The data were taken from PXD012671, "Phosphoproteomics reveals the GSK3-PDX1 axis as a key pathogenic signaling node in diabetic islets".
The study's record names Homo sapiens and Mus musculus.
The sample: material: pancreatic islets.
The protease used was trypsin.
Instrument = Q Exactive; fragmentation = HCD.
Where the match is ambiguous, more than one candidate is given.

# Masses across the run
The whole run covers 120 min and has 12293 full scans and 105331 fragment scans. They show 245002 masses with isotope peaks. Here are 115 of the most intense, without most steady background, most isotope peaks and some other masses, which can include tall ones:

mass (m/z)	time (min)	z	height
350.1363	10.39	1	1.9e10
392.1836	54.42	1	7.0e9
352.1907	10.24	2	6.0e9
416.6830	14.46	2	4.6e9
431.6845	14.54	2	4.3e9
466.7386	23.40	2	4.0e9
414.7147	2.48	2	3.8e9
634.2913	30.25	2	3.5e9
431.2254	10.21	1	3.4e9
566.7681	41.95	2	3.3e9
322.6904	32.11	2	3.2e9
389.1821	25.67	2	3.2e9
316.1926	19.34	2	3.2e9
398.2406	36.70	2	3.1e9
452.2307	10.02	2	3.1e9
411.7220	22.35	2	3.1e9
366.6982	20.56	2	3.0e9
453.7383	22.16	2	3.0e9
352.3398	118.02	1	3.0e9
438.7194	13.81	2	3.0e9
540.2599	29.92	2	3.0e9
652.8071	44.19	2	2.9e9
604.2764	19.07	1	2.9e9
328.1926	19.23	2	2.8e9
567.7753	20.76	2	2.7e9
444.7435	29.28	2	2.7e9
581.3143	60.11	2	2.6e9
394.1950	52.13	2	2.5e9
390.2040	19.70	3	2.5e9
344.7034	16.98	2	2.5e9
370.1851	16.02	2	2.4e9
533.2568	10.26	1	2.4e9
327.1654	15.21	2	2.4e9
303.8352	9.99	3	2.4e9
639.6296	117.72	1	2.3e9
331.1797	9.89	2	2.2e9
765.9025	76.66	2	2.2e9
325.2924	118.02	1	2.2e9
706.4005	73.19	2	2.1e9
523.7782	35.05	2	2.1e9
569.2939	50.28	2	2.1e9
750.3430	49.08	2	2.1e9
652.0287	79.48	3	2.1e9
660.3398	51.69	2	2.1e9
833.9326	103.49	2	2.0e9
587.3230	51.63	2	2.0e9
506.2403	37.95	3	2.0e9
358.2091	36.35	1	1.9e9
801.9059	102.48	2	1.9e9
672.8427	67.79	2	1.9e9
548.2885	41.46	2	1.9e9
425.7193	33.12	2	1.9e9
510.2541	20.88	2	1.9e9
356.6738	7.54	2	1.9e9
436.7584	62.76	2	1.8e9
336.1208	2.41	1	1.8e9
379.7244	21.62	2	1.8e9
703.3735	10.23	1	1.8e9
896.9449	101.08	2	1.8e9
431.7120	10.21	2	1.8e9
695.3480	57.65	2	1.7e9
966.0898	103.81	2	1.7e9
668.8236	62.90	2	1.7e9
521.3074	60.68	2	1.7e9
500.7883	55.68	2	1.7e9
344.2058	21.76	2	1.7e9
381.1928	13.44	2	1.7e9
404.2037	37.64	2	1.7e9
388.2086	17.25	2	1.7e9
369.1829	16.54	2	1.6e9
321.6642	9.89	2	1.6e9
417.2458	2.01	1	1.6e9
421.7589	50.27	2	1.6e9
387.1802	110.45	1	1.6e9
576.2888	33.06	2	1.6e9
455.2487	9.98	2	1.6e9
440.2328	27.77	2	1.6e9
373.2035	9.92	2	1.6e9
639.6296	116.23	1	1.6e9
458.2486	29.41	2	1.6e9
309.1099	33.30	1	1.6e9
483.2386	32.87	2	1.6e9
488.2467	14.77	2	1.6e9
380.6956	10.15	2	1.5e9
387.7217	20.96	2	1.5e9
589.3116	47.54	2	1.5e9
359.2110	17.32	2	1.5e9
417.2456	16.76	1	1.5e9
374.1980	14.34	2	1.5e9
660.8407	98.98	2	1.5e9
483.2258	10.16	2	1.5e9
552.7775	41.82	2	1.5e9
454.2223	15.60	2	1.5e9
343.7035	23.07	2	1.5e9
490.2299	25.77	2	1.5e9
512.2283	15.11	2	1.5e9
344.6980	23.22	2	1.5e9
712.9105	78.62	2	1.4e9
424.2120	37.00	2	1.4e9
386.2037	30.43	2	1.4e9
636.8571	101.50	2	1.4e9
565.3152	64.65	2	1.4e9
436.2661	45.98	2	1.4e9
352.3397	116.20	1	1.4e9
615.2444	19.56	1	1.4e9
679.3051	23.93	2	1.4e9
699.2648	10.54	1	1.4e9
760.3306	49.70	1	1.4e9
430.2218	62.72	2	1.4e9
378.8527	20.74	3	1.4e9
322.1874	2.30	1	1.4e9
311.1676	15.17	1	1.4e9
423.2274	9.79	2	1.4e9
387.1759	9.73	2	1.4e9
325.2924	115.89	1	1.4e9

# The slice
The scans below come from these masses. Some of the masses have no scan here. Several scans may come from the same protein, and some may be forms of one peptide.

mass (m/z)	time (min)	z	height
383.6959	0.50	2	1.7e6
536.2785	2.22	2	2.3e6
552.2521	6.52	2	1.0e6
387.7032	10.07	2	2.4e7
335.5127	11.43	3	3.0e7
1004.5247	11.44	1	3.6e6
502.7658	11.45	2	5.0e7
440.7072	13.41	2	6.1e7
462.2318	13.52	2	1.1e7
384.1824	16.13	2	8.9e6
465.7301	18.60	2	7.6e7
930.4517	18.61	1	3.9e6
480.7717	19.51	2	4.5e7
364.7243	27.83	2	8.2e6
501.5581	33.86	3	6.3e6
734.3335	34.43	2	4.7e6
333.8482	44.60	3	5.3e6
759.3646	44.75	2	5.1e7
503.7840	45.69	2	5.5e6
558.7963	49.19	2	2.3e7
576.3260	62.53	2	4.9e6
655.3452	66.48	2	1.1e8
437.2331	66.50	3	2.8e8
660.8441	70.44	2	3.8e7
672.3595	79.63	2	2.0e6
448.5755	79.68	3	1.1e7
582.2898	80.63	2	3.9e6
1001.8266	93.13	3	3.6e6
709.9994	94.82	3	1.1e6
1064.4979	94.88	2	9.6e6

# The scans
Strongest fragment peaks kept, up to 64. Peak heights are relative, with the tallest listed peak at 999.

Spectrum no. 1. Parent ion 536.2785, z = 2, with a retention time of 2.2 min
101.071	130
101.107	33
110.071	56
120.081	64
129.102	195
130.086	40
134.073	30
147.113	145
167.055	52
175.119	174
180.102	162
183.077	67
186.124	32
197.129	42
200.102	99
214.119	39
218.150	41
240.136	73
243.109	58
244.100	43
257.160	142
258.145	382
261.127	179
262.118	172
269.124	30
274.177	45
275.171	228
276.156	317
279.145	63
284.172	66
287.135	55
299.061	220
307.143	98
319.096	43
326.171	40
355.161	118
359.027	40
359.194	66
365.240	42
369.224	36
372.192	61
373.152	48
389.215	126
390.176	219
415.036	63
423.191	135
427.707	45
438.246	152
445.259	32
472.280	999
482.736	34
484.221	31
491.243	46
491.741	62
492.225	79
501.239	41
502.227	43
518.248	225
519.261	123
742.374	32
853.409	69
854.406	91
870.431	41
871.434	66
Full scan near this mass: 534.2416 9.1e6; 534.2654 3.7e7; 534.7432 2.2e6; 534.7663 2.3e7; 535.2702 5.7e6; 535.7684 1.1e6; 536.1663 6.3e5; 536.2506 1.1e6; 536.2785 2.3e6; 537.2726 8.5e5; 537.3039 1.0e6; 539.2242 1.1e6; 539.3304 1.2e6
Interpretation: unassigned

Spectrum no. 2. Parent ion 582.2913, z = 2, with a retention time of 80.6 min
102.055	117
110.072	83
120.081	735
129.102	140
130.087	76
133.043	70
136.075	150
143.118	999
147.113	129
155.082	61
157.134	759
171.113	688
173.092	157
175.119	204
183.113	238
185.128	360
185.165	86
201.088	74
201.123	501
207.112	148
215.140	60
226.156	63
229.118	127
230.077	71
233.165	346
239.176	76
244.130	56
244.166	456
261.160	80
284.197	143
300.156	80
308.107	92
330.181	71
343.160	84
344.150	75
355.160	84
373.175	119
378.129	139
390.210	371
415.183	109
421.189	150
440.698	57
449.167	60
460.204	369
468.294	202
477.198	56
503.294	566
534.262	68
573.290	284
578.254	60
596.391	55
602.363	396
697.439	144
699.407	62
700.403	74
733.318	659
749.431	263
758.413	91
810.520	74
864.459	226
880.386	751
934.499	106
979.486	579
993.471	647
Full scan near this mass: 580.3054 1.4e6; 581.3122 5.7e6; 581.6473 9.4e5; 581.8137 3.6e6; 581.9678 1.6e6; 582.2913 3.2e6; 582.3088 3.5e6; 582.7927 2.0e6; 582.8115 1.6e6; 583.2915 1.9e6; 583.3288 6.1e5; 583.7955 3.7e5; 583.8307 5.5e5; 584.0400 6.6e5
Interpretation: AVLFC[Carbamidomethyl]LSED[Dehydrated]K (moderate, 75%); or AVLFC[Carbamidomethyl]LSE[Dehydrated]DK (very low, 10%)
The fragments leave the site open.
From: Cofilin-1 (CFL1, P23528)
Fragment assignments for the leading candidate: y1 147.113 | y2 244.130 | y3 373.175 | y4 460.204 | y5 573.290 | y6 733.318 | y7 880.386 | y7(2+) 440.698 | y8 993.471 | b2 171.113 | b3 284.197 | y1-18 129.102 | y1-17 130.087 | y3-18 355.160 | a2 143.118 | int. LS-18 183.113 | int. LS 201.123 | int. LF-28 233.165 | int. LF 261.160 | int. FC[Carbamidomethyl] 308.107 | int. LFC[Carbamidomethyl] 421.189 | imm(E) 102.055 | imm(F) 120.081 | imm(C(cam)) 133.043

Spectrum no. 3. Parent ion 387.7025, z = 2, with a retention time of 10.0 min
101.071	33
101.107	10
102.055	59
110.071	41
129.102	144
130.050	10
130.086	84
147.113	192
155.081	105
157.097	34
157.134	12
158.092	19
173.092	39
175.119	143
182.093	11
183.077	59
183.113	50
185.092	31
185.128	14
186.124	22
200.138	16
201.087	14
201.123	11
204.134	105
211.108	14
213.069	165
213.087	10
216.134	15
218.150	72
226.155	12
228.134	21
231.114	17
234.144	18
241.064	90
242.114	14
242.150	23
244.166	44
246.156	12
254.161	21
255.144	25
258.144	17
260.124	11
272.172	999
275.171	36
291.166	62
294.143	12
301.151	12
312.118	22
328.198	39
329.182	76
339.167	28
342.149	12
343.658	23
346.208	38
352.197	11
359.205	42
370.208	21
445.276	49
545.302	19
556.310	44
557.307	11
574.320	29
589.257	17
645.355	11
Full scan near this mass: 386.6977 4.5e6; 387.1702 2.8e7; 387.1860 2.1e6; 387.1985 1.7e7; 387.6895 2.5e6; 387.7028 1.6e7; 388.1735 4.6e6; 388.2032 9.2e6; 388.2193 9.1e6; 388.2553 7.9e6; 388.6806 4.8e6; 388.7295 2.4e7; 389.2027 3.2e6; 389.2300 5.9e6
Interpretation: EAEVQAK (very high, 99%)
From: Adapter SH3BGRL (SH3BGRL, O75368)
Fragment assignments: y1 147.113 | y2 218.150 | y3 346.208 | y4 445.276 | y5 574.320 | y6 645.355 | b2 201.087 | y1-18 129.102 | y1-17 130.086 | y2-18 200.138 | y2-17 201.123 | y3-18 328.198 | y3-17 329.182 | y5-18 556.310 | b2-18 183.077 | b3-18 312.118 | a1 102.055 | a2 173.092 | imm(Q) 101.071 | imm(K) 101.107

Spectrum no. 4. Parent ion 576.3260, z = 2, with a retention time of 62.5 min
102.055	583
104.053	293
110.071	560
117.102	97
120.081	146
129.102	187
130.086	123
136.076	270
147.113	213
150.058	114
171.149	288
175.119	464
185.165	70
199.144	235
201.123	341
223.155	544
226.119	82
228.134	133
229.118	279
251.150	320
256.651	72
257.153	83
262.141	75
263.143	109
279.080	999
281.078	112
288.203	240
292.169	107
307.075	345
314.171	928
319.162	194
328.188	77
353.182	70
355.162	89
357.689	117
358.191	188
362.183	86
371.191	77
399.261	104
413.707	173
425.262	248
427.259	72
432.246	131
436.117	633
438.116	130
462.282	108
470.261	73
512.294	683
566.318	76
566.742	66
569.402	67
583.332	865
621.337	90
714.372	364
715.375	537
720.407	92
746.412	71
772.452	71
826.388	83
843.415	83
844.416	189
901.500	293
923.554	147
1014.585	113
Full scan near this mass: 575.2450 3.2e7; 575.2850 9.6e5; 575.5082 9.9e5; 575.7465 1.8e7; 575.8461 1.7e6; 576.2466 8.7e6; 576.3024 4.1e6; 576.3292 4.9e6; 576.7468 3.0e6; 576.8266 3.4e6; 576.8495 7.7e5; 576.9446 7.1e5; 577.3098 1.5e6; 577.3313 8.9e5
Interpretation: HIEIQVLGDK (very high, 99%)
From: Propionyl-CoA carboxylase alpha chain, mitochondrial (PCCA, P05165)
Fragment assignments: y1 147.113 | y2 262.141 | y3 319.162 | y4 432.246 | y7 772.452 | y8 901.500 | y9 1014.585 | b2 251.150 | b5 621.337 | b6 720.407 | y1-18 129.102 | y1-17 130.086 | y5-18(2+) 257.153 | b3-18 362.183 | a2 223.155 | int. EIQ-18 353.182 | int. EIQ 371.191 | int. EIQV 470.261 | imm(E) 102.055 | imm(H) 110.071

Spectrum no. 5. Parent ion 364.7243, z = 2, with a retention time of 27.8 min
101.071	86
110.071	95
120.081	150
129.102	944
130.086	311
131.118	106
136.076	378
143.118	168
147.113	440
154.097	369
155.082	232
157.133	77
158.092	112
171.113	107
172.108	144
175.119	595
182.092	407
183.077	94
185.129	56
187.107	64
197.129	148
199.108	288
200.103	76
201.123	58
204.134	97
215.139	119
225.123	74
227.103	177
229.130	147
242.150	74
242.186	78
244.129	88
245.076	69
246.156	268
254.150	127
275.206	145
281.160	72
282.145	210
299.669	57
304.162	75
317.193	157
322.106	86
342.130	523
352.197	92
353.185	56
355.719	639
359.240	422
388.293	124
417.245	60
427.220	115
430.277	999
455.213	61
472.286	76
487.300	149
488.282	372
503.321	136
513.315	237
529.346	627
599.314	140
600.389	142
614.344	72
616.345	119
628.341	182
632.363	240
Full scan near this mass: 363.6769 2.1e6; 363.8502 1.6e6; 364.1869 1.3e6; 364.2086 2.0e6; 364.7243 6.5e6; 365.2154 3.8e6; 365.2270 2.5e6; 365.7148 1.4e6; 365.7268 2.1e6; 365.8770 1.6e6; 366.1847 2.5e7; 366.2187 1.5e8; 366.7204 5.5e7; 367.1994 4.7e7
Interpretation: QAVALAR (high, 95%)
From: Propionyl-CoA carboxylase alpha chain, mitochondrial (PCCA, P05165) (or a close relative)
Fragment assignments: y1 175.119 | y2 246.156 | y3 359.240 | y4 430.277 | y5 529.346 | b2 200.103 | y1-17 158.092 | y2-17 229.130 | b2-18 182.092 | b2-17 183.077 | b3-18 281.160 | b3-17 282.145 | b4-18 352.197 | b4-17 353.185 | a1 101.071 | a2 172.108 | precursor-18(2+) 355.719 | int. AVA 242.150

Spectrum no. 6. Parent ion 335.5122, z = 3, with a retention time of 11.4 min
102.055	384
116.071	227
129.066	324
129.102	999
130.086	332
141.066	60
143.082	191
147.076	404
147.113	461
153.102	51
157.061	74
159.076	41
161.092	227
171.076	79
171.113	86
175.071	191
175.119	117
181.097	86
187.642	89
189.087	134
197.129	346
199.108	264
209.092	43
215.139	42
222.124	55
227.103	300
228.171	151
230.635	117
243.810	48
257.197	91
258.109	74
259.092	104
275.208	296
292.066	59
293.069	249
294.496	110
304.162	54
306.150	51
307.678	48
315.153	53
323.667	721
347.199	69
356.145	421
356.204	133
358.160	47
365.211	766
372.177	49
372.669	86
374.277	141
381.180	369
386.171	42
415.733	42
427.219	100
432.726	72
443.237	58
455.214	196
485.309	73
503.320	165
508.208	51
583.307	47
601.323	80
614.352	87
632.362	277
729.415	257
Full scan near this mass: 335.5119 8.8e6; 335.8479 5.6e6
Interpretation: SSTPEEVKK (very high, 99%)
From: Cofilin-1 (CFL1, P23528)
Fragment assignments: y1 147.113 | y2 275.208 | y3 374.277 | y3(2+) 187.642 | y4 503.320 | y5 632.362 | y6 729.415 | y6(2+) 365.211 | y6(3+) 243.810 | y7(2+) 415.733 | b2 175.071 | y1-18 129.102 | y1-17 130.086 | y2-18 257.197 | y4-18 485.309 | y5-18 614.352 | y5-18(2+) 307.678 | y6-18(2+) 356.204 | b2-18 157.061 | b3-18 258.109 | a2 147.076 | int. PEE 356.145 | int. EEV 358.160 | int. PEEV 455.214 | int. PEEVK 583.307 | imm(E) 102.055

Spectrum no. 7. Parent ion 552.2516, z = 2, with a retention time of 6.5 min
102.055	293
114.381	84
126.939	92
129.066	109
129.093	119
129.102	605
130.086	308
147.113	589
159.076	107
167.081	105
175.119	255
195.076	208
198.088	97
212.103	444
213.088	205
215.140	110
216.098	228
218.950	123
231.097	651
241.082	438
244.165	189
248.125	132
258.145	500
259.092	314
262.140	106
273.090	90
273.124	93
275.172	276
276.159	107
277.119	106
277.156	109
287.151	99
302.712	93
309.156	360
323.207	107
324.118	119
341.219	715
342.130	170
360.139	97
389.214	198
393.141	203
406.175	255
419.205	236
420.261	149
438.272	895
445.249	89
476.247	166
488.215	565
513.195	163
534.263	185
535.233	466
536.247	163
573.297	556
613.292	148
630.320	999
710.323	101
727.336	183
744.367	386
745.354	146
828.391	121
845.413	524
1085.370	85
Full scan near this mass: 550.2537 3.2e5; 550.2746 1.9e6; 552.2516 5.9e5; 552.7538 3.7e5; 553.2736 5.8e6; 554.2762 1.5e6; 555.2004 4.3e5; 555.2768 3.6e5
Interpretation: EETNGPSNQK (very high, 99%)
From: REST corepressor 1 (RCOR1, Q9UKL0)
Fragment assignments: y1 147.113 | y2 275.172 | y3 389.214 | y4 476.247 | y5 573.297 | y5(2+) 287.151 | y6 630.320 | y7 744.367 | y8 845.413 | b2 259.092 | b3 360.139 | y1-18 129.102 | y1-17 130.086 | y2-17 258.145 | y6-17 613.292 | y7-17 727.336 | y8-17 828.391 | b2-18 241.082 | b3-18 342.130 | b5-18 513.195 | a1 102.055 | a2 231.097 | int. TN-18 198.088 | int. TN 216.098

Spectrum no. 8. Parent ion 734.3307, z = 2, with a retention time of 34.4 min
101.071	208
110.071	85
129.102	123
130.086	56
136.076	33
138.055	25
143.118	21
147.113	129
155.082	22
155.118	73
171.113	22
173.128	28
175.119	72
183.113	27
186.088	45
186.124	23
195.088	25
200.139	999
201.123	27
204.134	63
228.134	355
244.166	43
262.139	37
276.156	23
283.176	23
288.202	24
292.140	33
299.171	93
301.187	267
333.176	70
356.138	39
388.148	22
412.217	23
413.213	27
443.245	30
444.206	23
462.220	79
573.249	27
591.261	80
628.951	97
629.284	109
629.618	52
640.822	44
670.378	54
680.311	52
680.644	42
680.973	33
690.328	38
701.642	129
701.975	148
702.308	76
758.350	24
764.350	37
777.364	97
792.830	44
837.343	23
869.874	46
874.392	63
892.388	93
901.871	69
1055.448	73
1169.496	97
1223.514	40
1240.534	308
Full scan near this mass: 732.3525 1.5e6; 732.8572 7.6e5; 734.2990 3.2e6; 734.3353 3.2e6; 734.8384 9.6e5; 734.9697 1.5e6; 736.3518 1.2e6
Interpretation: [Carbamidomethyl]-AVANYDSVEEGEK (moderate, 65%)
From: Peroxisomal multifunctional enzyme type 2 (HSD17B4, P51659), if the peptide is right
Fragment assignments: y1 147.113 | y2 276.156 | y3 333.176 | y4 462.220 | y5 591.261 | y6 690.328 | y7 777.364 | y8 892.388 | y9 1055.448 | y10 1169.496 | y11 1240.534 | b2 228.134 | b3 299.171 | b4 413.213 | y1-18 129.102 | y1-17 130.086 | y4-18 444.206 | y5-18 573.249 | y11-17 1223.514 | a1 101.071 | a2 200.139 | int. VA-28 143.118 | int. VA 171.113 | int. AN 186.088 | imm(Y) 136.076

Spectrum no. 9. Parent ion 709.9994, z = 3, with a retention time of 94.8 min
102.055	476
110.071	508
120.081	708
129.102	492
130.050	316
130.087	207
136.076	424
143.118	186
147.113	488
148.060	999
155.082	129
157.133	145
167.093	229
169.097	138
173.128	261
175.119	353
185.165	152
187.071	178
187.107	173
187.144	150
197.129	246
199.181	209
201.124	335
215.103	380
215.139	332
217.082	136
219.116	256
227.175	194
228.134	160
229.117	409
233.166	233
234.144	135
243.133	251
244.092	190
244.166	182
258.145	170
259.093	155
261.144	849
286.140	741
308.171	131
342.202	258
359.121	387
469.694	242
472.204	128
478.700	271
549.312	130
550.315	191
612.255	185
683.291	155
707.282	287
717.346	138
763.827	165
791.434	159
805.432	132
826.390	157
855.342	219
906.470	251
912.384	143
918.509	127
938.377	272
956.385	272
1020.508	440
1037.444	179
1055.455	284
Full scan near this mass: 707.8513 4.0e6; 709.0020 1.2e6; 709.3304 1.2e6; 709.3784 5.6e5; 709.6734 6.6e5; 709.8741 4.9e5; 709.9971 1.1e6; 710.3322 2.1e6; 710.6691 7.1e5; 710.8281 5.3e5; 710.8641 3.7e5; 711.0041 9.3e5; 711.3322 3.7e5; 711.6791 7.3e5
Interpretation: SVHC[Carbamidomethyl]QAGDTVGEGDLLVELE (very high, 99%)
From: Propionyl-CoA carboxylase alpha chain, mitochondrial (PCCA, P05165)
Fragment assignments: y1 148.060 | y2 261.144 | b2 187.107 | b5 612.255 | b6 683.291 | b8 855.342 | b9 956.385 | b9(2+) 478.700 | b10 1055.455 | b14(2+) 707.282 | b15(2+) 763.827 | y1-18 130.050 | y2-18 243.133 | b2-18 169.097 | b9-18 938.377 | b9-18(2+) 469.694 | b10-18 1037.444 | int. AGD 244.092 | int. TVG 258.145 | int. DLL 342.202 | int. GEGD 359.121 | imm(E) 102.055 | imm(H) 110.071
Looks chimeric with: VDALNDEINFLR (2+), giving y1 175.119 | b2 215.103 | b3 286.140 | y4 549.312 | y6 791.434 | y7 906.470 | y8 1020.508

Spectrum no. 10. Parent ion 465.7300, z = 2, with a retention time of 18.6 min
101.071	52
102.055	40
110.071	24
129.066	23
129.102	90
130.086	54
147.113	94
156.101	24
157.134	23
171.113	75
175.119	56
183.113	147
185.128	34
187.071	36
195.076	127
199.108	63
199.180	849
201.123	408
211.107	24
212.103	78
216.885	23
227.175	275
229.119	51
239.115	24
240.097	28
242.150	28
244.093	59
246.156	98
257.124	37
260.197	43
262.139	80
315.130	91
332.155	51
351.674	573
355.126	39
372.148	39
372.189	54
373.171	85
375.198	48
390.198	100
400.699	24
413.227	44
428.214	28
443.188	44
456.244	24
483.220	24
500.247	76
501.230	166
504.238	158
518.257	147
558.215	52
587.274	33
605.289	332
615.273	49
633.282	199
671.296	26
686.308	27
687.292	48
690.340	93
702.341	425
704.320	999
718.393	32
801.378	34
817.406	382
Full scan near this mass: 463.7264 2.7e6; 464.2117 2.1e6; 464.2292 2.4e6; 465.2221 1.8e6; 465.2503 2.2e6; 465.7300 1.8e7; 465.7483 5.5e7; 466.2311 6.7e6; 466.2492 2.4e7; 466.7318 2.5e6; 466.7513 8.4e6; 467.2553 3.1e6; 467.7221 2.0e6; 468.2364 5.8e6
Interpretation: EVPTEEAR (very high, 99%)
From: Ras-related protein Rab-25 (RAB25, P57735)
Fragment assignments: y1 175.119 | y2 246.156 | y3 375.198 | y4 504.238 | y5 605.289 | y6 702.341 | y6(2+) 351.674 | b2 229.119 | y5-18 587.274 | b2-18 211.107 | a1 102.055 | a2 201.123

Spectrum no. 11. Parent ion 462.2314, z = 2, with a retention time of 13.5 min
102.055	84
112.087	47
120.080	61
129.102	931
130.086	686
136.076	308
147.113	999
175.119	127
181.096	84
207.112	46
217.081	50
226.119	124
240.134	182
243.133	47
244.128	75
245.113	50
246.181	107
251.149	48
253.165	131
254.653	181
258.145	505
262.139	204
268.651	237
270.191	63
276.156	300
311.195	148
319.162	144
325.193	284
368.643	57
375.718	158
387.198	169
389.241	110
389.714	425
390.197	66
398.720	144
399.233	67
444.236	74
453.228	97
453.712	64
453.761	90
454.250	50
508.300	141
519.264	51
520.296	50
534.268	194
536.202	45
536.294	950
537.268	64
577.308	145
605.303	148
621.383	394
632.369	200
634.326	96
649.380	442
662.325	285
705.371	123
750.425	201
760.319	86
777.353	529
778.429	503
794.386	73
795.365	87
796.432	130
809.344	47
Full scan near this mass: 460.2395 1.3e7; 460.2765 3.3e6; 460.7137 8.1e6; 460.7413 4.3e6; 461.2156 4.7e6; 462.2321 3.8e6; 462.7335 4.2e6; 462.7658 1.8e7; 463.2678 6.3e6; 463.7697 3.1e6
Interpretation: RTEFAGDK (very high, 99%)
From: Mitochondrial import inner membrane translocase subunit TIM44 (TIMM44, O43615)
Fragment assignments: y1 147.113 | y2 262.139 | y3 319.162 | y4 390.197 | y5 537.268 | b3 387.198 | b4 534.268 | b5 605.303 | b6 662.325 | b7 777.353 | y1-18 129.102 | y1-17 130.086 | y2-18 244.128 | y2-17 245.113 | b7-17 760.319 | a5 577.308 | precursor-18(2+) 453.228 | imm(E) 102.055 | imm(R-17) 112.087 | imm(F) 120.080

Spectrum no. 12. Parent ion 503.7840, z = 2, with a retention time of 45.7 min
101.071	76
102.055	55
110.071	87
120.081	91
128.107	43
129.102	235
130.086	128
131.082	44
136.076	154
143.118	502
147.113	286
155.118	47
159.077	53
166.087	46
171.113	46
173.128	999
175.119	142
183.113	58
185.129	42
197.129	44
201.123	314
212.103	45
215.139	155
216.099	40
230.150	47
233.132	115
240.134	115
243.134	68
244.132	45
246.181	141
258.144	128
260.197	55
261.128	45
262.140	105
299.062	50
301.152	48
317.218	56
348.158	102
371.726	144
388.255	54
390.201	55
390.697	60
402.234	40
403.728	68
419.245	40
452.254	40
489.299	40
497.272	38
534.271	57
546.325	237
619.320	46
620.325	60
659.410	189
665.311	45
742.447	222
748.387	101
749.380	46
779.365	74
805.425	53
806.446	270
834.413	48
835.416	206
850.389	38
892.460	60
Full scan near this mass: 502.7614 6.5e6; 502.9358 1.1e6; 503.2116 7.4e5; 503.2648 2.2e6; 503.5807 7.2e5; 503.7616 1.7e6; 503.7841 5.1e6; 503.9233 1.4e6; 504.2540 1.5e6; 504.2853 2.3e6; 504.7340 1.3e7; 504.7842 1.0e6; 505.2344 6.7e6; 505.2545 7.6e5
Interpretation: TVM[Oxidation]LGTAAVK (very high, 99%)
From: Ras-related protein Rab-25 (RAB25, P57735)
Fragment assignments: y1 147.113 | y2 246.181 | y3 317.218 | y4 388.255 | y5 489.299 | y6 546.325 | y7 659.410 | y8 806.446 | y8(2+) 403.728 | b2 201.123 | b3 348.158 | y1-18 129.102 | y1-17 130.086 | y8-64 742.447 | y8-64(2+) 371.726 | b2-18 183.113 | a2 173.128 | int. LG-28 143.118 | int. LG 171.113 | int. M[Oxidation]L-28 233.132 | int. M[Oxidation]L 261.128 | int. GTAA 301.152
Looks chimeric with: ASANMDLMR (2+), giving b2 159.077 | y1 175.119 | y3 419.245 | y4 534.271 | y5 665.311 | y7 850.389

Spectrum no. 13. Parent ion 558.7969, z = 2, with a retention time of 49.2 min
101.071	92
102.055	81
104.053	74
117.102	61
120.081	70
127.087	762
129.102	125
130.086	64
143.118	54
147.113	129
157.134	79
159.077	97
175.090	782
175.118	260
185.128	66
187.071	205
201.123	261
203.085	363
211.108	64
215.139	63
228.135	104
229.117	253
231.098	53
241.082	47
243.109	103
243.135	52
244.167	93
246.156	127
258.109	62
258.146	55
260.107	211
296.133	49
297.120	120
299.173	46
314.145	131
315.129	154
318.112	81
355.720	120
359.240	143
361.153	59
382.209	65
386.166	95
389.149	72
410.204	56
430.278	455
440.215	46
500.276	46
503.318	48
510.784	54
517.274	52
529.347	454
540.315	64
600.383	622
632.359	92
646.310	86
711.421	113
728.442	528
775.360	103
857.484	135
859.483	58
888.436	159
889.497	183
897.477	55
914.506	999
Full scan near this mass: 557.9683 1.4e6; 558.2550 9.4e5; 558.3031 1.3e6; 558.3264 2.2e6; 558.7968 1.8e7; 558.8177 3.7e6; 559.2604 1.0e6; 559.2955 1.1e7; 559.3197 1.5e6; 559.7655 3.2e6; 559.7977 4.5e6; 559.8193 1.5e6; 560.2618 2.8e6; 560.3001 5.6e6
Against scan 5, the neutral mass is about 388.15 Da heavier. Shared peaks include scan 5's y1, y2, y3, y4 and y5.
Interpretation: AMGEQAVALAR (very high, 99%)
From: Propionyl-CoA carboxylase alpha chain, mitochondrial (PCCA, P05165)
Fragment assignments: y1 175.118 | y2 246.156 | y3 359.240 | y4 430.278 | y5 529.347 | y6 600.383 | y7 728.442 | y8 857.484 | y9 914.506 | b2 203.085 | b3 260.107 | b4 389.149 | y7-17 711.421 | y9-17 897.477 | a2 175.090 | a4 361.153 | int. AL-28 157.134 | int. GE-28 159.077 | int. AL 185.128 | int. GE 187.071 | int. EQ 258.109 | int. GEQ-18 297.120 | int. QAV 299.173 | int. GEQ 315.129 | int. MGE 318.112 | int. GEQA 386.166 | imm(Q) 101.071 | imm(E) 102.055 | imm(M) 104.053

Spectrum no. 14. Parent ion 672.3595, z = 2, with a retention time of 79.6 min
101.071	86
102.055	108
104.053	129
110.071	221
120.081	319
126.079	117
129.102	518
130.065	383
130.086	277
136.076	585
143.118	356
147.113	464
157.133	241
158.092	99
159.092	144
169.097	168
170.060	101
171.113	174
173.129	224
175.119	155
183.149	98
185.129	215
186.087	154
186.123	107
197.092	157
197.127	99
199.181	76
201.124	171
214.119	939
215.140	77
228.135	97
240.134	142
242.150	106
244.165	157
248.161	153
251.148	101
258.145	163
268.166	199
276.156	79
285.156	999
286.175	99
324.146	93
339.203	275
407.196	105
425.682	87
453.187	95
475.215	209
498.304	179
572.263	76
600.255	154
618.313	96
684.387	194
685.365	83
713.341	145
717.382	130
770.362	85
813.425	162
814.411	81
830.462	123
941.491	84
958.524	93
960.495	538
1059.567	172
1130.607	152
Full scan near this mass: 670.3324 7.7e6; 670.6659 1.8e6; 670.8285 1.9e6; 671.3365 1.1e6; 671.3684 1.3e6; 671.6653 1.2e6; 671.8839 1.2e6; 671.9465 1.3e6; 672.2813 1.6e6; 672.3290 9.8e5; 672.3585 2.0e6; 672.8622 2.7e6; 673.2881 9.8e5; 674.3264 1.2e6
Interpretation: VNAVFEWHITK (very high, 99%)
From: Peroxisomal multifunctional enzyme type 2 (HSD17B4, P51659)
Fragment assignments: y1 147.113 | y2 248.161 | y4 498.304 | y5 684.387 | y6 813.425 | y7 960.495 | y8 1059.567 | y9 1130.607 | b2 214.119 | b3 285.156 | y1-18 129.102 | y1-17 130.086 | b2-17 197.092 | a2 186.123 | int. AV-28 143.118 | int. NA-28 158.092 | int. AV 171.113 | int. NA 186.087 | int. IT-18 197.127 | int. IT 215.140 | int. WH 324.146 | int. EWH 453.187 | int. FEWH 600.255 | imm(E) 102.055 | imm(H) 110.071 | imm(F) 120.081 | imm(W) 159.092

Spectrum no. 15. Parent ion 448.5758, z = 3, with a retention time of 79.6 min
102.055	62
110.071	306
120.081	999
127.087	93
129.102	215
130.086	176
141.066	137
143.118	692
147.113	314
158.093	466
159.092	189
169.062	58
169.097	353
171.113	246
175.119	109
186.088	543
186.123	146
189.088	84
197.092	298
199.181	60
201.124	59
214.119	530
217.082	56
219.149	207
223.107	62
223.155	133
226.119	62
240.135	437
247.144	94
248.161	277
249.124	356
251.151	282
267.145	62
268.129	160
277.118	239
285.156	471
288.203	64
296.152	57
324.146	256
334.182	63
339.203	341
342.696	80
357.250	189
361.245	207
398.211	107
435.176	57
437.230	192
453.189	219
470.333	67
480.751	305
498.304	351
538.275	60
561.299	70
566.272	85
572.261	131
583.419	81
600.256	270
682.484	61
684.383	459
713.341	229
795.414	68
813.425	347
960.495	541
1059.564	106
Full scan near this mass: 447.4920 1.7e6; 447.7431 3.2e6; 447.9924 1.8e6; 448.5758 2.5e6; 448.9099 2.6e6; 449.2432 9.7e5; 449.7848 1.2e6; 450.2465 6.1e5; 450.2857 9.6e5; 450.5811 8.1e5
Same neutral mass as scan 14, at another charge and at about the same time. Shared peaks include that scan's b3, y1, y2, y4, y5, y6, y7 and y8.
Interpretation: VNAVFEWHITK (very high, 99%)
From: Peroxisomal multifunctional enzyme type 2 (HSD17B4, P51659)
Fragment assignments: y1 147.113 | y2 248.161 | y3 361.245 | y4 498.304 | y5 684.383 | y5(2+) 342.696 | y6 813.425 | y7 960.495 | y7(2+) 480.751 | y8 1059.564 | b2 214.119 | b3 285.156 | y1-18 129.102 | y1-17 130.086 | y5-17(2+) 334.182 | y6-18 795.414 | y6-18(2+) 398.211 | b2-17 197.092 | b3-18 267.145 | b3-17 268.129 | a2 186.123 | int. AV-28 143.118 | int. NA-28 158.093 | int. AV 171.113 | int. NA 186.088 | int. VF-28 219.149 | int. HI-28 223.155 | int. VF 247.144 | int. FE-28 249.124 | int. HI 251.151 | int. FE 277.118 | int. WH-28 296.152 | int. WH 324.146 | int. EWH-18 435.176 | int. WHI 437.230 | int. EWH 453.189 | int. WHIT 538.275 | int. EWHI 566.272 | int. FEWH 600.256 | imm(E) 102.055 | imm(H) 110.071 | imm(F) 120.081 | imm(W) 159.092

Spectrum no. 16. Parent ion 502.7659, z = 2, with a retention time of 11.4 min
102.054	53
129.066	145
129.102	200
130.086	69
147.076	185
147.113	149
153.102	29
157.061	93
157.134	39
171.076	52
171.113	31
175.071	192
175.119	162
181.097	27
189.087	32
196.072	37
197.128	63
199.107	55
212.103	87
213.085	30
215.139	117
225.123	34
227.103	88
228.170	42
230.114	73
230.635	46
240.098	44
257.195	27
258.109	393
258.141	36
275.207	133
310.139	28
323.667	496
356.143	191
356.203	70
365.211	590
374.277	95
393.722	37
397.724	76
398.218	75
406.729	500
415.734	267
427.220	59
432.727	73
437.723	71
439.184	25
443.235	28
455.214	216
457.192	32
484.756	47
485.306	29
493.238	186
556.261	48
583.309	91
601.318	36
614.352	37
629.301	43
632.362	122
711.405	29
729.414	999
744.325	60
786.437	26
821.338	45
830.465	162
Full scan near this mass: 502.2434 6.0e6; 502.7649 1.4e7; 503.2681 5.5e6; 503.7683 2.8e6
The same neutral mass as scan 6, at another charge and at about the same time. Shared peaks include scan 6's b2, y1, y2, y3, y5, y6, y6(2+) and y7(2+).
Interpretation: SSTPEEVKK (very high, 99%)
From: Cofilin-1 (CFL1, P23528)
Fragment assignments: y1 147.113 | y2 275.207 | y3 374.277 | y5 632.362 | y6 729.414 | y6(2+) 365.211 | y7 830.465 | y7(2+) 415.734 | b2 175.071 | y1-18 129.102 | y1-17 130.086 | y2-18 257.195 | y4-18 485.306 | y5-18 614.352 | y6-18 711.405 | y6-18(2+) 356.203 | y7-18(2+) 406.729 | b2-18 157.061 | b3-18 258.109 | a2 147.076 | int. ST-18 171.076 | int. TP-28 171.113 | int. TP-18 181.097 | int. ST 189.087 | int. TP 199.107 | int. PE 227.103 | int. VK 228.170 | int. PEE 356.143 | int. PEEV 455.214 | int. TPEE 457.192 | int. PEEVK 583.309 | imm(E) 102.054

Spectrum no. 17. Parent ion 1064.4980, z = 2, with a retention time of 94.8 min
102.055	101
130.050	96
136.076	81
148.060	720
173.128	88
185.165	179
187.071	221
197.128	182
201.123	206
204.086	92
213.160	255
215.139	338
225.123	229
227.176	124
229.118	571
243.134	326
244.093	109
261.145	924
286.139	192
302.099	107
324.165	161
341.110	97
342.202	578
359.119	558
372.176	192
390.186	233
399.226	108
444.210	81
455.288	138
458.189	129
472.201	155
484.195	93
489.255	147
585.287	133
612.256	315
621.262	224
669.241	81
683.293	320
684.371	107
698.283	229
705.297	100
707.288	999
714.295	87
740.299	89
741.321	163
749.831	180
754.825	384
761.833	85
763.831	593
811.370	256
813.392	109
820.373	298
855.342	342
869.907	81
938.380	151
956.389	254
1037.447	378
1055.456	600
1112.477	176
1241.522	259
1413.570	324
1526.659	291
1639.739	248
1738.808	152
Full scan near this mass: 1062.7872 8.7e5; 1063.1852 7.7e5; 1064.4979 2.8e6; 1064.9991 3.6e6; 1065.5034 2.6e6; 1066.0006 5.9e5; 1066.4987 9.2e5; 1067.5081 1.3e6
The same neutral mass as scan 9, at another charge and at about the same time. Shared peaks include scan 9's b6, b8, b9, b10, b14(2+), b15(2+), y1 and y2.
Interpretation: SVHC[Carbamidomethyl]QAGDTVGEGDLLVELE (very high, 99%)
From: Propionyl-CoA carboxylase alpha chain, mitochondrial (PCCA, P05165)
Fragment assignments: y1 148.060 | y2 261.145 | y3 390.186 | y4 489.255 | b3 324.165 | b4 484.195 | b5 612.256 | b6 683.293 | b8 855.342 | b9 956.389 | b10 1055.456 | b11 1112.477 | b12 1241.522 | b12(2+) 621.262 | b14 1413.570 | b14(2+) 707.288 | b15 1526.659 | b15(2+) 763.831 | b16 1639.739 | b16(2+) 820.373 | b17 1738.808 | b17(2+) 869.907 | y1-18 130.050 | y2-18 243.134 | y3-18 372.176 | b9-18 938.380 | b10-18 1037.447 | b14-18(2+) 698.283 | b15-18(2+) 754.825 | b16-18(2+) 811.370 | int. TV-28 173.128 | int. LV-28 185.165 | int. GE 187.071 | int. TV 201.123 | int. LV 213.160 | int. LL 227.176 | int. DL 229.118 | int. AGD 244.093 | int. VGE 286.139 | int. EGD 302.099 | int. DLL 342.202 | int. GEGD 359.119 | int. GDLL 399.226 | int. LLVE 455.288 | imm(E) 102.055

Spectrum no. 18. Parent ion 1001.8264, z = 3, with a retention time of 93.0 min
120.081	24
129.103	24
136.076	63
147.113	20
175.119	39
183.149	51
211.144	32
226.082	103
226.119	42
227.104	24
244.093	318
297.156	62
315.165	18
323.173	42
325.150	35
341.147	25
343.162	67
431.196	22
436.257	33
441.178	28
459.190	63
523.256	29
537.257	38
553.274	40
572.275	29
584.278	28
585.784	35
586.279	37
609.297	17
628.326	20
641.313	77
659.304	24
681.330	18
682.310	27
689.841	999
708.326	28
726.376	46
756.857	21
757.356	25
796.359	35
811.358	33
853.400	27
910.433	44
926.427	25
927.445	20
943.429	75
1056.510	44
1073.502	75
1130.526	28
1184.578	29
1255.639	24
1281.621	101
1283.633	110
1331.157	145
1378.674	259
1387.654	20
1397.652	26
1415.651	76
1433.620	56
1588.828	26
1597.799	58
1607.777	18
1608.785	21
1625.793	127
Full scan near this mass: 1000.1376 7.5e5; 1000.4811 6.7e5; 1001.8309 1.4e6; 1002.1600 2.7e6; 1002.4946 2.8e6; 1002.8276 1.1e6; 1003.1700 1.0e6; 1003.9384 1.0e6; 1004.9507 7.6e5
Interpretation: ENVPENSRPATGYPLPPQIFNESQYR (very high, 99%)
From: Adapter SH3BGRL (SH3BGRL, O75368)
Fragment assignments: y1 175.119 | y4 553.274 | y5 682.310 | y6 796.359 | y7 943.429 | y8 1056.510 | y9 1184.578 | y10 1281.621 | y10(2+) 641.313 | y11 1378.674 | y11(2+) 689.841 | y23(2+) 1331.157 | b2 244.093 | b3 343.162 | b8 926.427 | b13 1415.651 | b13(2+) 708.326 | b14(2+) 756.857 | b15 1625.793 | y9-17(2+) 584.278 | y11-17(2+) 681.330 | b2-18 226.082 | b3-18 325.150 | b13-18 1397.652 | b15-18 1607.777 | a3 315.165 | a13 1387.654 | a15 1597.799 | int. PL-28 183.149 | int. PL 211.144 | int. PQ 226.119 | int. PE 227.104 | int. PPQ 323.173 | int. PEN 341.147 | int. LPPQ 436.257 | imm(F) 120.081 | imm(Y) 136.076 | b14(2+) 13C 757.356 | b15-18 13C 1608.785

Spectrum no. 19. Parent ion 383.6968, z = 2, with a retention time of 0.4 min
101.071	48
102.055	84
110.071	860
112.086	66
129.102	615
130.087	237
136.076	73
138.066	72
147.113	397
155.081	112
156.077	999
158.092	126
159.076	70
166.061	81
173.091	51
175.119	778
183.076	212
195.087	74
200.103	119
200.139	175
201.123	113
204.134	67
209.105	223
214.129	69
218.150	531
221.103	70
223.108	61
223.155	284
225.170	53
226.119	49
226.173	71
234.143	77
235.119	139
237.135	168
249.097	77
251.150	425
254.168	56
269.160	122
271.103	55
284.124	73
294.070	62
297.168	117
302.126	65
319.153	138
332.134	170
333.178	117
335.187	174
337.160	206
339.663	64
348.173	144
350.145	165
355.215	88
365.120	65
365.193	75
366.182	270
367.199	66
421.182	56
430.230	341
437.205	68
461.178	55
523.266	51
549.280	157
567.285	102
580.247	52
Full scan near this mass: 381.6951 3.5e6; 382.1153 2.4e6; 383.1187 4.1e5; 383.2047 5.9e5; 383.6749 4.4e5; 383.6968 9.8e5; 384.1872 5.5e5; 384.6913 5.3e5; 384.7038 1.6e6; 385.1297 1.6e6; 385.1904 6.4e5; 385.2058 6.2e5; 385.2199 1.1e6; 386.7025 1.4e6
Interpretation: AQHPDAK (very high, 99%)
From: Xanthine dehydrogenase/oxidase (XDH, P47989)
Fragment assignments: y1 147.113 | y2 218.150 | y3 333.178 | y4 430.230 | y5 567.285 | y6(2+) 348.173 | b2 200.103 | b3 337.160 | y1-18 129.102 | y1-17 130.087 | y2-18 200.139 | y2-17 201.123 | y5-18 549.280 | y6-17(2+) 339.663 | b2-17 183.076 | b3-18 319.153 | b6-17(2+) 302.126 | int. PDA 284.124 | int. HPD 350.145 | int. HPDA 421.182 | imm(Q) 101.071 | imm(H) 110.071

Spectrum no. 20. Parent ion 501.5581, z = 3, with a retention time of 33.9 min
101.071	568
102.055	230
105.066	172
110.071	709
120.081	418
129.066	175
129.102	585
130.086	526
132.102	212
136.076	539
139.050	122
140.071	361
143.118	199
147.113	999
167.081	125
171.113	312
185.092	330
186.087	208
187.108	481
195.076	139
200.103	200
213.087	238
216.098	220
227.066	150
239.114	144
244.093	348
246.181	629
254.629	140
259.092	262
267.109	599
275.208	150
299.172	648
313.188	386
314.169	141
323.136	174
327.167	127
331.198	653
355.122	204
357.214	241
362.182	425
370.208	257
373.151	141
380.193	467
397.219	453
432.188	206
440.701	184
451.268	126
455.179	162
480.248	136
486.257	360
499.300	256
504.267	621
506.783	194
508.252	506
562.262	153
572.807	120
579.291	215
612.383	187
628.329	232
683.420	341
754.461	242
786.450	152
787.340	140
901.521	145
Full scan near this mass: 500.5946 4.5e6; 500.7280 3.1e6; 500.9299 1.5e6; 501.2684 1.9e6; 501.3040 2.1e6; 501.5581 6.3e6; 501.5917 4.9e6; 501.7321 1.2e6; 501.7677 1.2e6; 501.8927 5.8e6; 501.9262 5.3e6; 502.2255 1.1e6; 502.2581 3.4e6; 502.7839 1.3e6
Interpretation: HELQAN[Ammonia-loss]C[Carbamidomethyl]YEEVK (moderate, 70%)
From: Cofilin-1 (CFL1, P23528), if the peptide is right
Fragment assignments: y1 147.113 | y2 246.181 | y4 504.267 | b2 267.109 | b3 380.193 | b4 508.252 | b4(2+) 254.629 | b5 579.291 | y1-18 129.102 | y1-17 130.086 | y3-18 357.214 | y4-18 486.257 | b3-18 362.182 | b5-17 562.262 | a2 239.114 | int. LQA 313.188 | imm(Q) 101.071 | imm(E) 102.055 | imm(H) 110.071 | imm(Y) 136.076

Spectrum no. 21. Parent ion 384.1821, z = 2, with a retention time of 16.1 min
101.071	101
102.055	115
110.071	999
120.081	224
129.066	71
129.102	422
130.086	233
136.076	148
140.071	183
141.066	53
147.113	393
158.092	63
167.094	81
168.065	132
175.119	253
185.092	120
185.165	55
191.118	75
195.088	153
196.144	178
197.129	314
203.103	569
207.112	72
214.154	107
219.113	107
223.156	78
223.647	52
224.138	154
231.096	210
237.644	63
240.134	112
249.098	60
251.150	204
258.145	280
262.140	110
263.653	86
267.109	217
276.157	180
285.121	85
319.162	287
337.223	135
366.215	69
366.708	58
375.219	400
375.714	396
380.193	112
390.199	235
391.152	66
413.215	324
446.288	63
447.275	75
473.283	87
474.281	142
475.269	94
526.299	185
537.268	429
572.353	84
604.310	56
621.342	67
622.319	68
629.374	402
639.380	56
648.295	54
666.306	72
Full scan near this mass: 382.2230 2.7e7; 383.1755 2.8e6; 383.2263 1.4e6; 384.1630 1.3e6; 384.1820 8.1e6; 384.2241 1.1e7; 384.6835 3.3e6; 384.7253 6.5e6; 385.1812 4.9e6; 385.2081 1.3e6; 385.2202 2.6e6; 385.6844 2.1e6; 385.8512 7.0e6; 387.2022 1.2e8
Compared with scan 11, the neutral mass is about 156.10 Da lighter. The peaks in common include that scan's y1, y2, y3, y4 and y5. Shifted by that mass: scan 11's b3 to 231.096 (b2 here).
Interpretation: TEFAGDK (very high, 99%)
From: Mitochondrial import inner membrane translocase subunit TIM44 (TIMM44, O43615)
Fragment assignments: y1 147.113 | y2 262.140 | y3 319.162 | y4 390.199 | y5 537.268 | y6 666.306 | b2 231.096 | y1-18 129.102 | y1-17 130.086 | y6-18 648.295 | a2 203.103 | imm(E) 102.055 | imm(F) 120.081

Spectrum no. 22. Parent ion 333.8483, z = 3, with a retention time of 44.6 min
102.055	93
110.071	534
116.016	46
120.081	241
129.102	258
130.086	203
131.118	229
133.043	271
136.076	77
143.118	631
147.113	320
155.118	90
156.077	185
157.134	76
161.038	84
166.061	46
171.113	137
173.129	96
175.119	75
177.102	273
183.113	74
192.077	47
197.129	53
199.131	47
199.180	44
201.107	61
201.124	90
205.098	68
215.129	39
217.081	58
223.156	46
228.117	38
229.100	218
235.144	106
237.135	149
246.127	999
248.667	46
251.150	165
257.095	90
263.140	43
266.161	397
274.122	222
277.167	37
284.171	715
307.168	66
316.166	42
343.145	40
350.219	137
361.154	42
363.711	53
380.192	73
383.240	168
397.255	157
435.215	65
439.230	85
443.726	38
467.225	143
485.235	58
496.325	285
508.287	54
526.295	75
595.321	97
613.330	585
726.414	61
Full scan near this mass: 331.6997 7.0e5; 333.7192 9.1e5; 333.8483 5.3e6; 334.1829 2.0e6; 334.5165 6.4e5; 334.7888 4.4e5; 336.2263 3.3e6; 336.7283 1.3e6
Interpretation: LC[Carbamidomethyl]LSEIHK (very high, 99%)
From: Insulin receptor (INSR, P06213)
Fragment assignments: y1 147.113 | y2 284.171 | y3 397.255 | y3(2+) 199.131 | y4 526.295 | y5 613.330 | y5(2+) 307.168 | y6 726.414 | y6(2+) 363.711 | y7(2+) 443.726 | b2 274.122 | y1-18 129.102 | y1-17 130.086 | y2-18 266.161 | y4-18 508.287 | y5-18 595.321 | y7-17(2+) 435.215 | a2 246.127 | int. LS-28 173.129 | int. LS-18 183.113 | int. LS 201.124 | int. SE 217.081 | int. IH-28 223.156 | int. IH 251.150 | int. C[Carbamidomethyl]LS-18 343.145 | int. C[Carbamidomethyl]LS 361.154 | int. EIH 380.192 | int. SEIH 467.225 | imm(E) 102.055 | imm(H) 110.071 | imm(C(cam)) 133.043

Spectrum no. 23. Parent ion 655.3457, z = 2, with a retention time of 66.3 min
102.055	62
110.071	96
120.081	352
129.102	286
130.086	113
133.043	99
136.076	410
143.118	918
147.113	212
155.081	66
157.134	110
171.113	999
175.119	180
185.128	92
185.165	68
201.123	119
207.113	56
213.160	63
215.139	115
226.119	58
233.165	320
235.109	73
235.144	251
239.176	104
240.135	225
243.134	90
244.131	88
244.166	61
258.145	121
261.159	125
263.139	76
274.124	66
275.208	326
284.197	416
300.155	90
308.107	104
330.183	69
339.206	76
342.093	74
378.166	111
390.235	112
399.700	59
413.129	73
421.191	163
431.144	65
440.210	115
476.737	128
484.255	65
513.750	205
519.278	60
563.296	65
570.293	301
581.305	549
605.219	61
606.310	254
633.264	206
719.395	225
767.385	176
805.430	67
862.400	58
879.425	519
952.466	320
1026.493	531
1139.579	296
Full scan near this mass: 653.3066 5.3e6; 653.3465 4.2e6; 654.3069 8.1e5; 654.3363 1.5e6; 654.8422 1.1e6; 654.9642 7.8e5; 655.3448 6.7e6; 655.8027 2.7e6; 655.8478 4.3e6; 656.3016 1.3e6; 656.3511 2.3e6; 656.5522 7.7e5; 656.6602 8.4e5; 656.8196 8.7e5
Interpretation: AVLFC[Carbamidomethyl]LSEDKK (very high, 99%)
From: Cofilin-1 (CFL1, P23528)
Fragment assignments: y1 147.113 | y2 275.208 | y3 390.235 | y4 519.278 | y5 606.310 | y6 719.395 | y7 879.425 | y8 1026.493 | y8(2+) 513.750 | y9 1139.579 | y9(2+) 570.293 | b2 171.113 | b3 284.197 | y1-18 129.102 | y1-17 130.086 | y7-17 862.400 | a2 143.118 | int. VL-28 185.165 | int. LS 201.123 | int. VL 213.160 | int. LF-28 233.165 | int. DK 244.131 | int. LF 261.159 | int. C[Carbamidomethyl]L 274.124 | int. FC[Carbamidomethyl] 308.107 | int. LFC[Carbamidomethyl] 421.191 | imm(E) 102.055 | imm(F) 120.081 | imm(C(cam)) 133.043

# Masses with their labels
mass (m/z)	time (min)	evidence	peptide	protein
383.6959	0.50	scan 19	AQHPDAK	XDH
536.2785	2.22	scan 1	unknown	-
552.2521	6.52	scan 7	EETNGPSNQK	RCOR1
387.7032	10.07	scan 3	EAEVQAK	SH3BGRL
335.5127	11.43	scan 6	SSTPEEVKK	CFL1
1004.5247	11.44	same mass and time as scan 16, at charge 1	SSTPEEVKK	CFL1
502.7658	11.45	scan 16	SSTPEEVKK	CFL1
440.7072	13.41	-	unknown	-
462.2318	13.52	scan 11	RTEFAGDK	TIMM44
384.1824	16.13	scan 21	TEFAGDK	TIMM44
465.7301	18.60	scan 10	EVPTEEAR	RAB25
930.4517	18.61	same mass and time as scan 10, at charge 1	EVPTEEAR	RAB25
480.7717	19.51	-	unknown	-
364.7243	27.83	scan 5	QAVALAR	PCCA (or a close relative)
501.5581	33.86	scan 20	HELQAN[Ammonia-loss]C[Carbamidomethyl]YEEVK (uncertain)	CFL1, if the peptide is right
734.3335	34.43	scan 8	[Carbamidomethyl]-AVANYDSVEEGEK (uncertain)	HSD17B4, if the peptide is right
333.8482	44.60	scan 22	LC[Carbamidomethyl]LSEIHK	INSR
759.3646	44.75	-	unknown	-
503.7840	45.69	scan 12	TVM[Oxidation]LGTAAVK	RAB25
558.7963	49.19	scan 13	AMGEQAVALAR	PCCA
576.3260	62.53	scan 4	HIEIQVLGDK	PCCA
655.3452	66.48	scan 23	AVLFC[Carbamidomethyl]LSEDKK	CFL1
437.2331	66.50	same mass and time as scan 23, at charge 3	AVLFC[Carbamidomethyl]LSEDKK	CFL1
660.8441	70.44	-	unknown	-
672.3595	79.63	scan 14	VNAVFEWHITK	HSD17B4
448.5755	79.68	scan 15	VNAVFEWHITK	HSD17B4
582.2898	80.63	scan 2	AVLFC[Carbamidomethyl]LSED[Dehydrated]K (site uncertain)	CFL1
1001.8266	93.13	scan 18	ENVPENSRPATGYPLPPQIFNESQYR	SH3BGRL
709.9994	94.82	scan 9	SVHC[Carbamidomethyl]QAGDTVGEGDLLVELE	PCCA
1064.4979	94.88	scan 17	SVHC[Carbamidomethyl]QAGDTVGEGDLLVELE	PCCA

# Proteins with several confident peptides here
- Scans 2, 6, 16 and 23: 3 peptides of Cofilin-1 (CFL1, P23528). These scans cover residues 23-31 and 35-45 of its 166 residues. Scan 20 may belong here too.
- Scans 3 and 18: 2 peptides of Adapter SH3BGRL (SH3BGRL, O75368). These scans cover residues 51-76 and 105-111 of its 114 residues.
- Scans 4, 5, 9, 13 and 17: 4 peptides of Propionyl-CoA carboxylase alpha chain, mitochondrial (PCCA, P05165). These scans cover residues 269-278, 315-325 and 709-728 of its 728 residues. 1 of the peptides could also come from a close relative.
- Scans 10 and 12: 2 peptides of Ras-related protein Rab-25 (RAB25, P57735). These scans cover residues 53-62 and 134-141 of its 213 residues.
- Scans 11 and 21: 2 peptides of Mitochondrial import inner membrane translocase subunit TIM44 (TIMM44, O43615). These scans cover residues 210-217 of its 452 residues.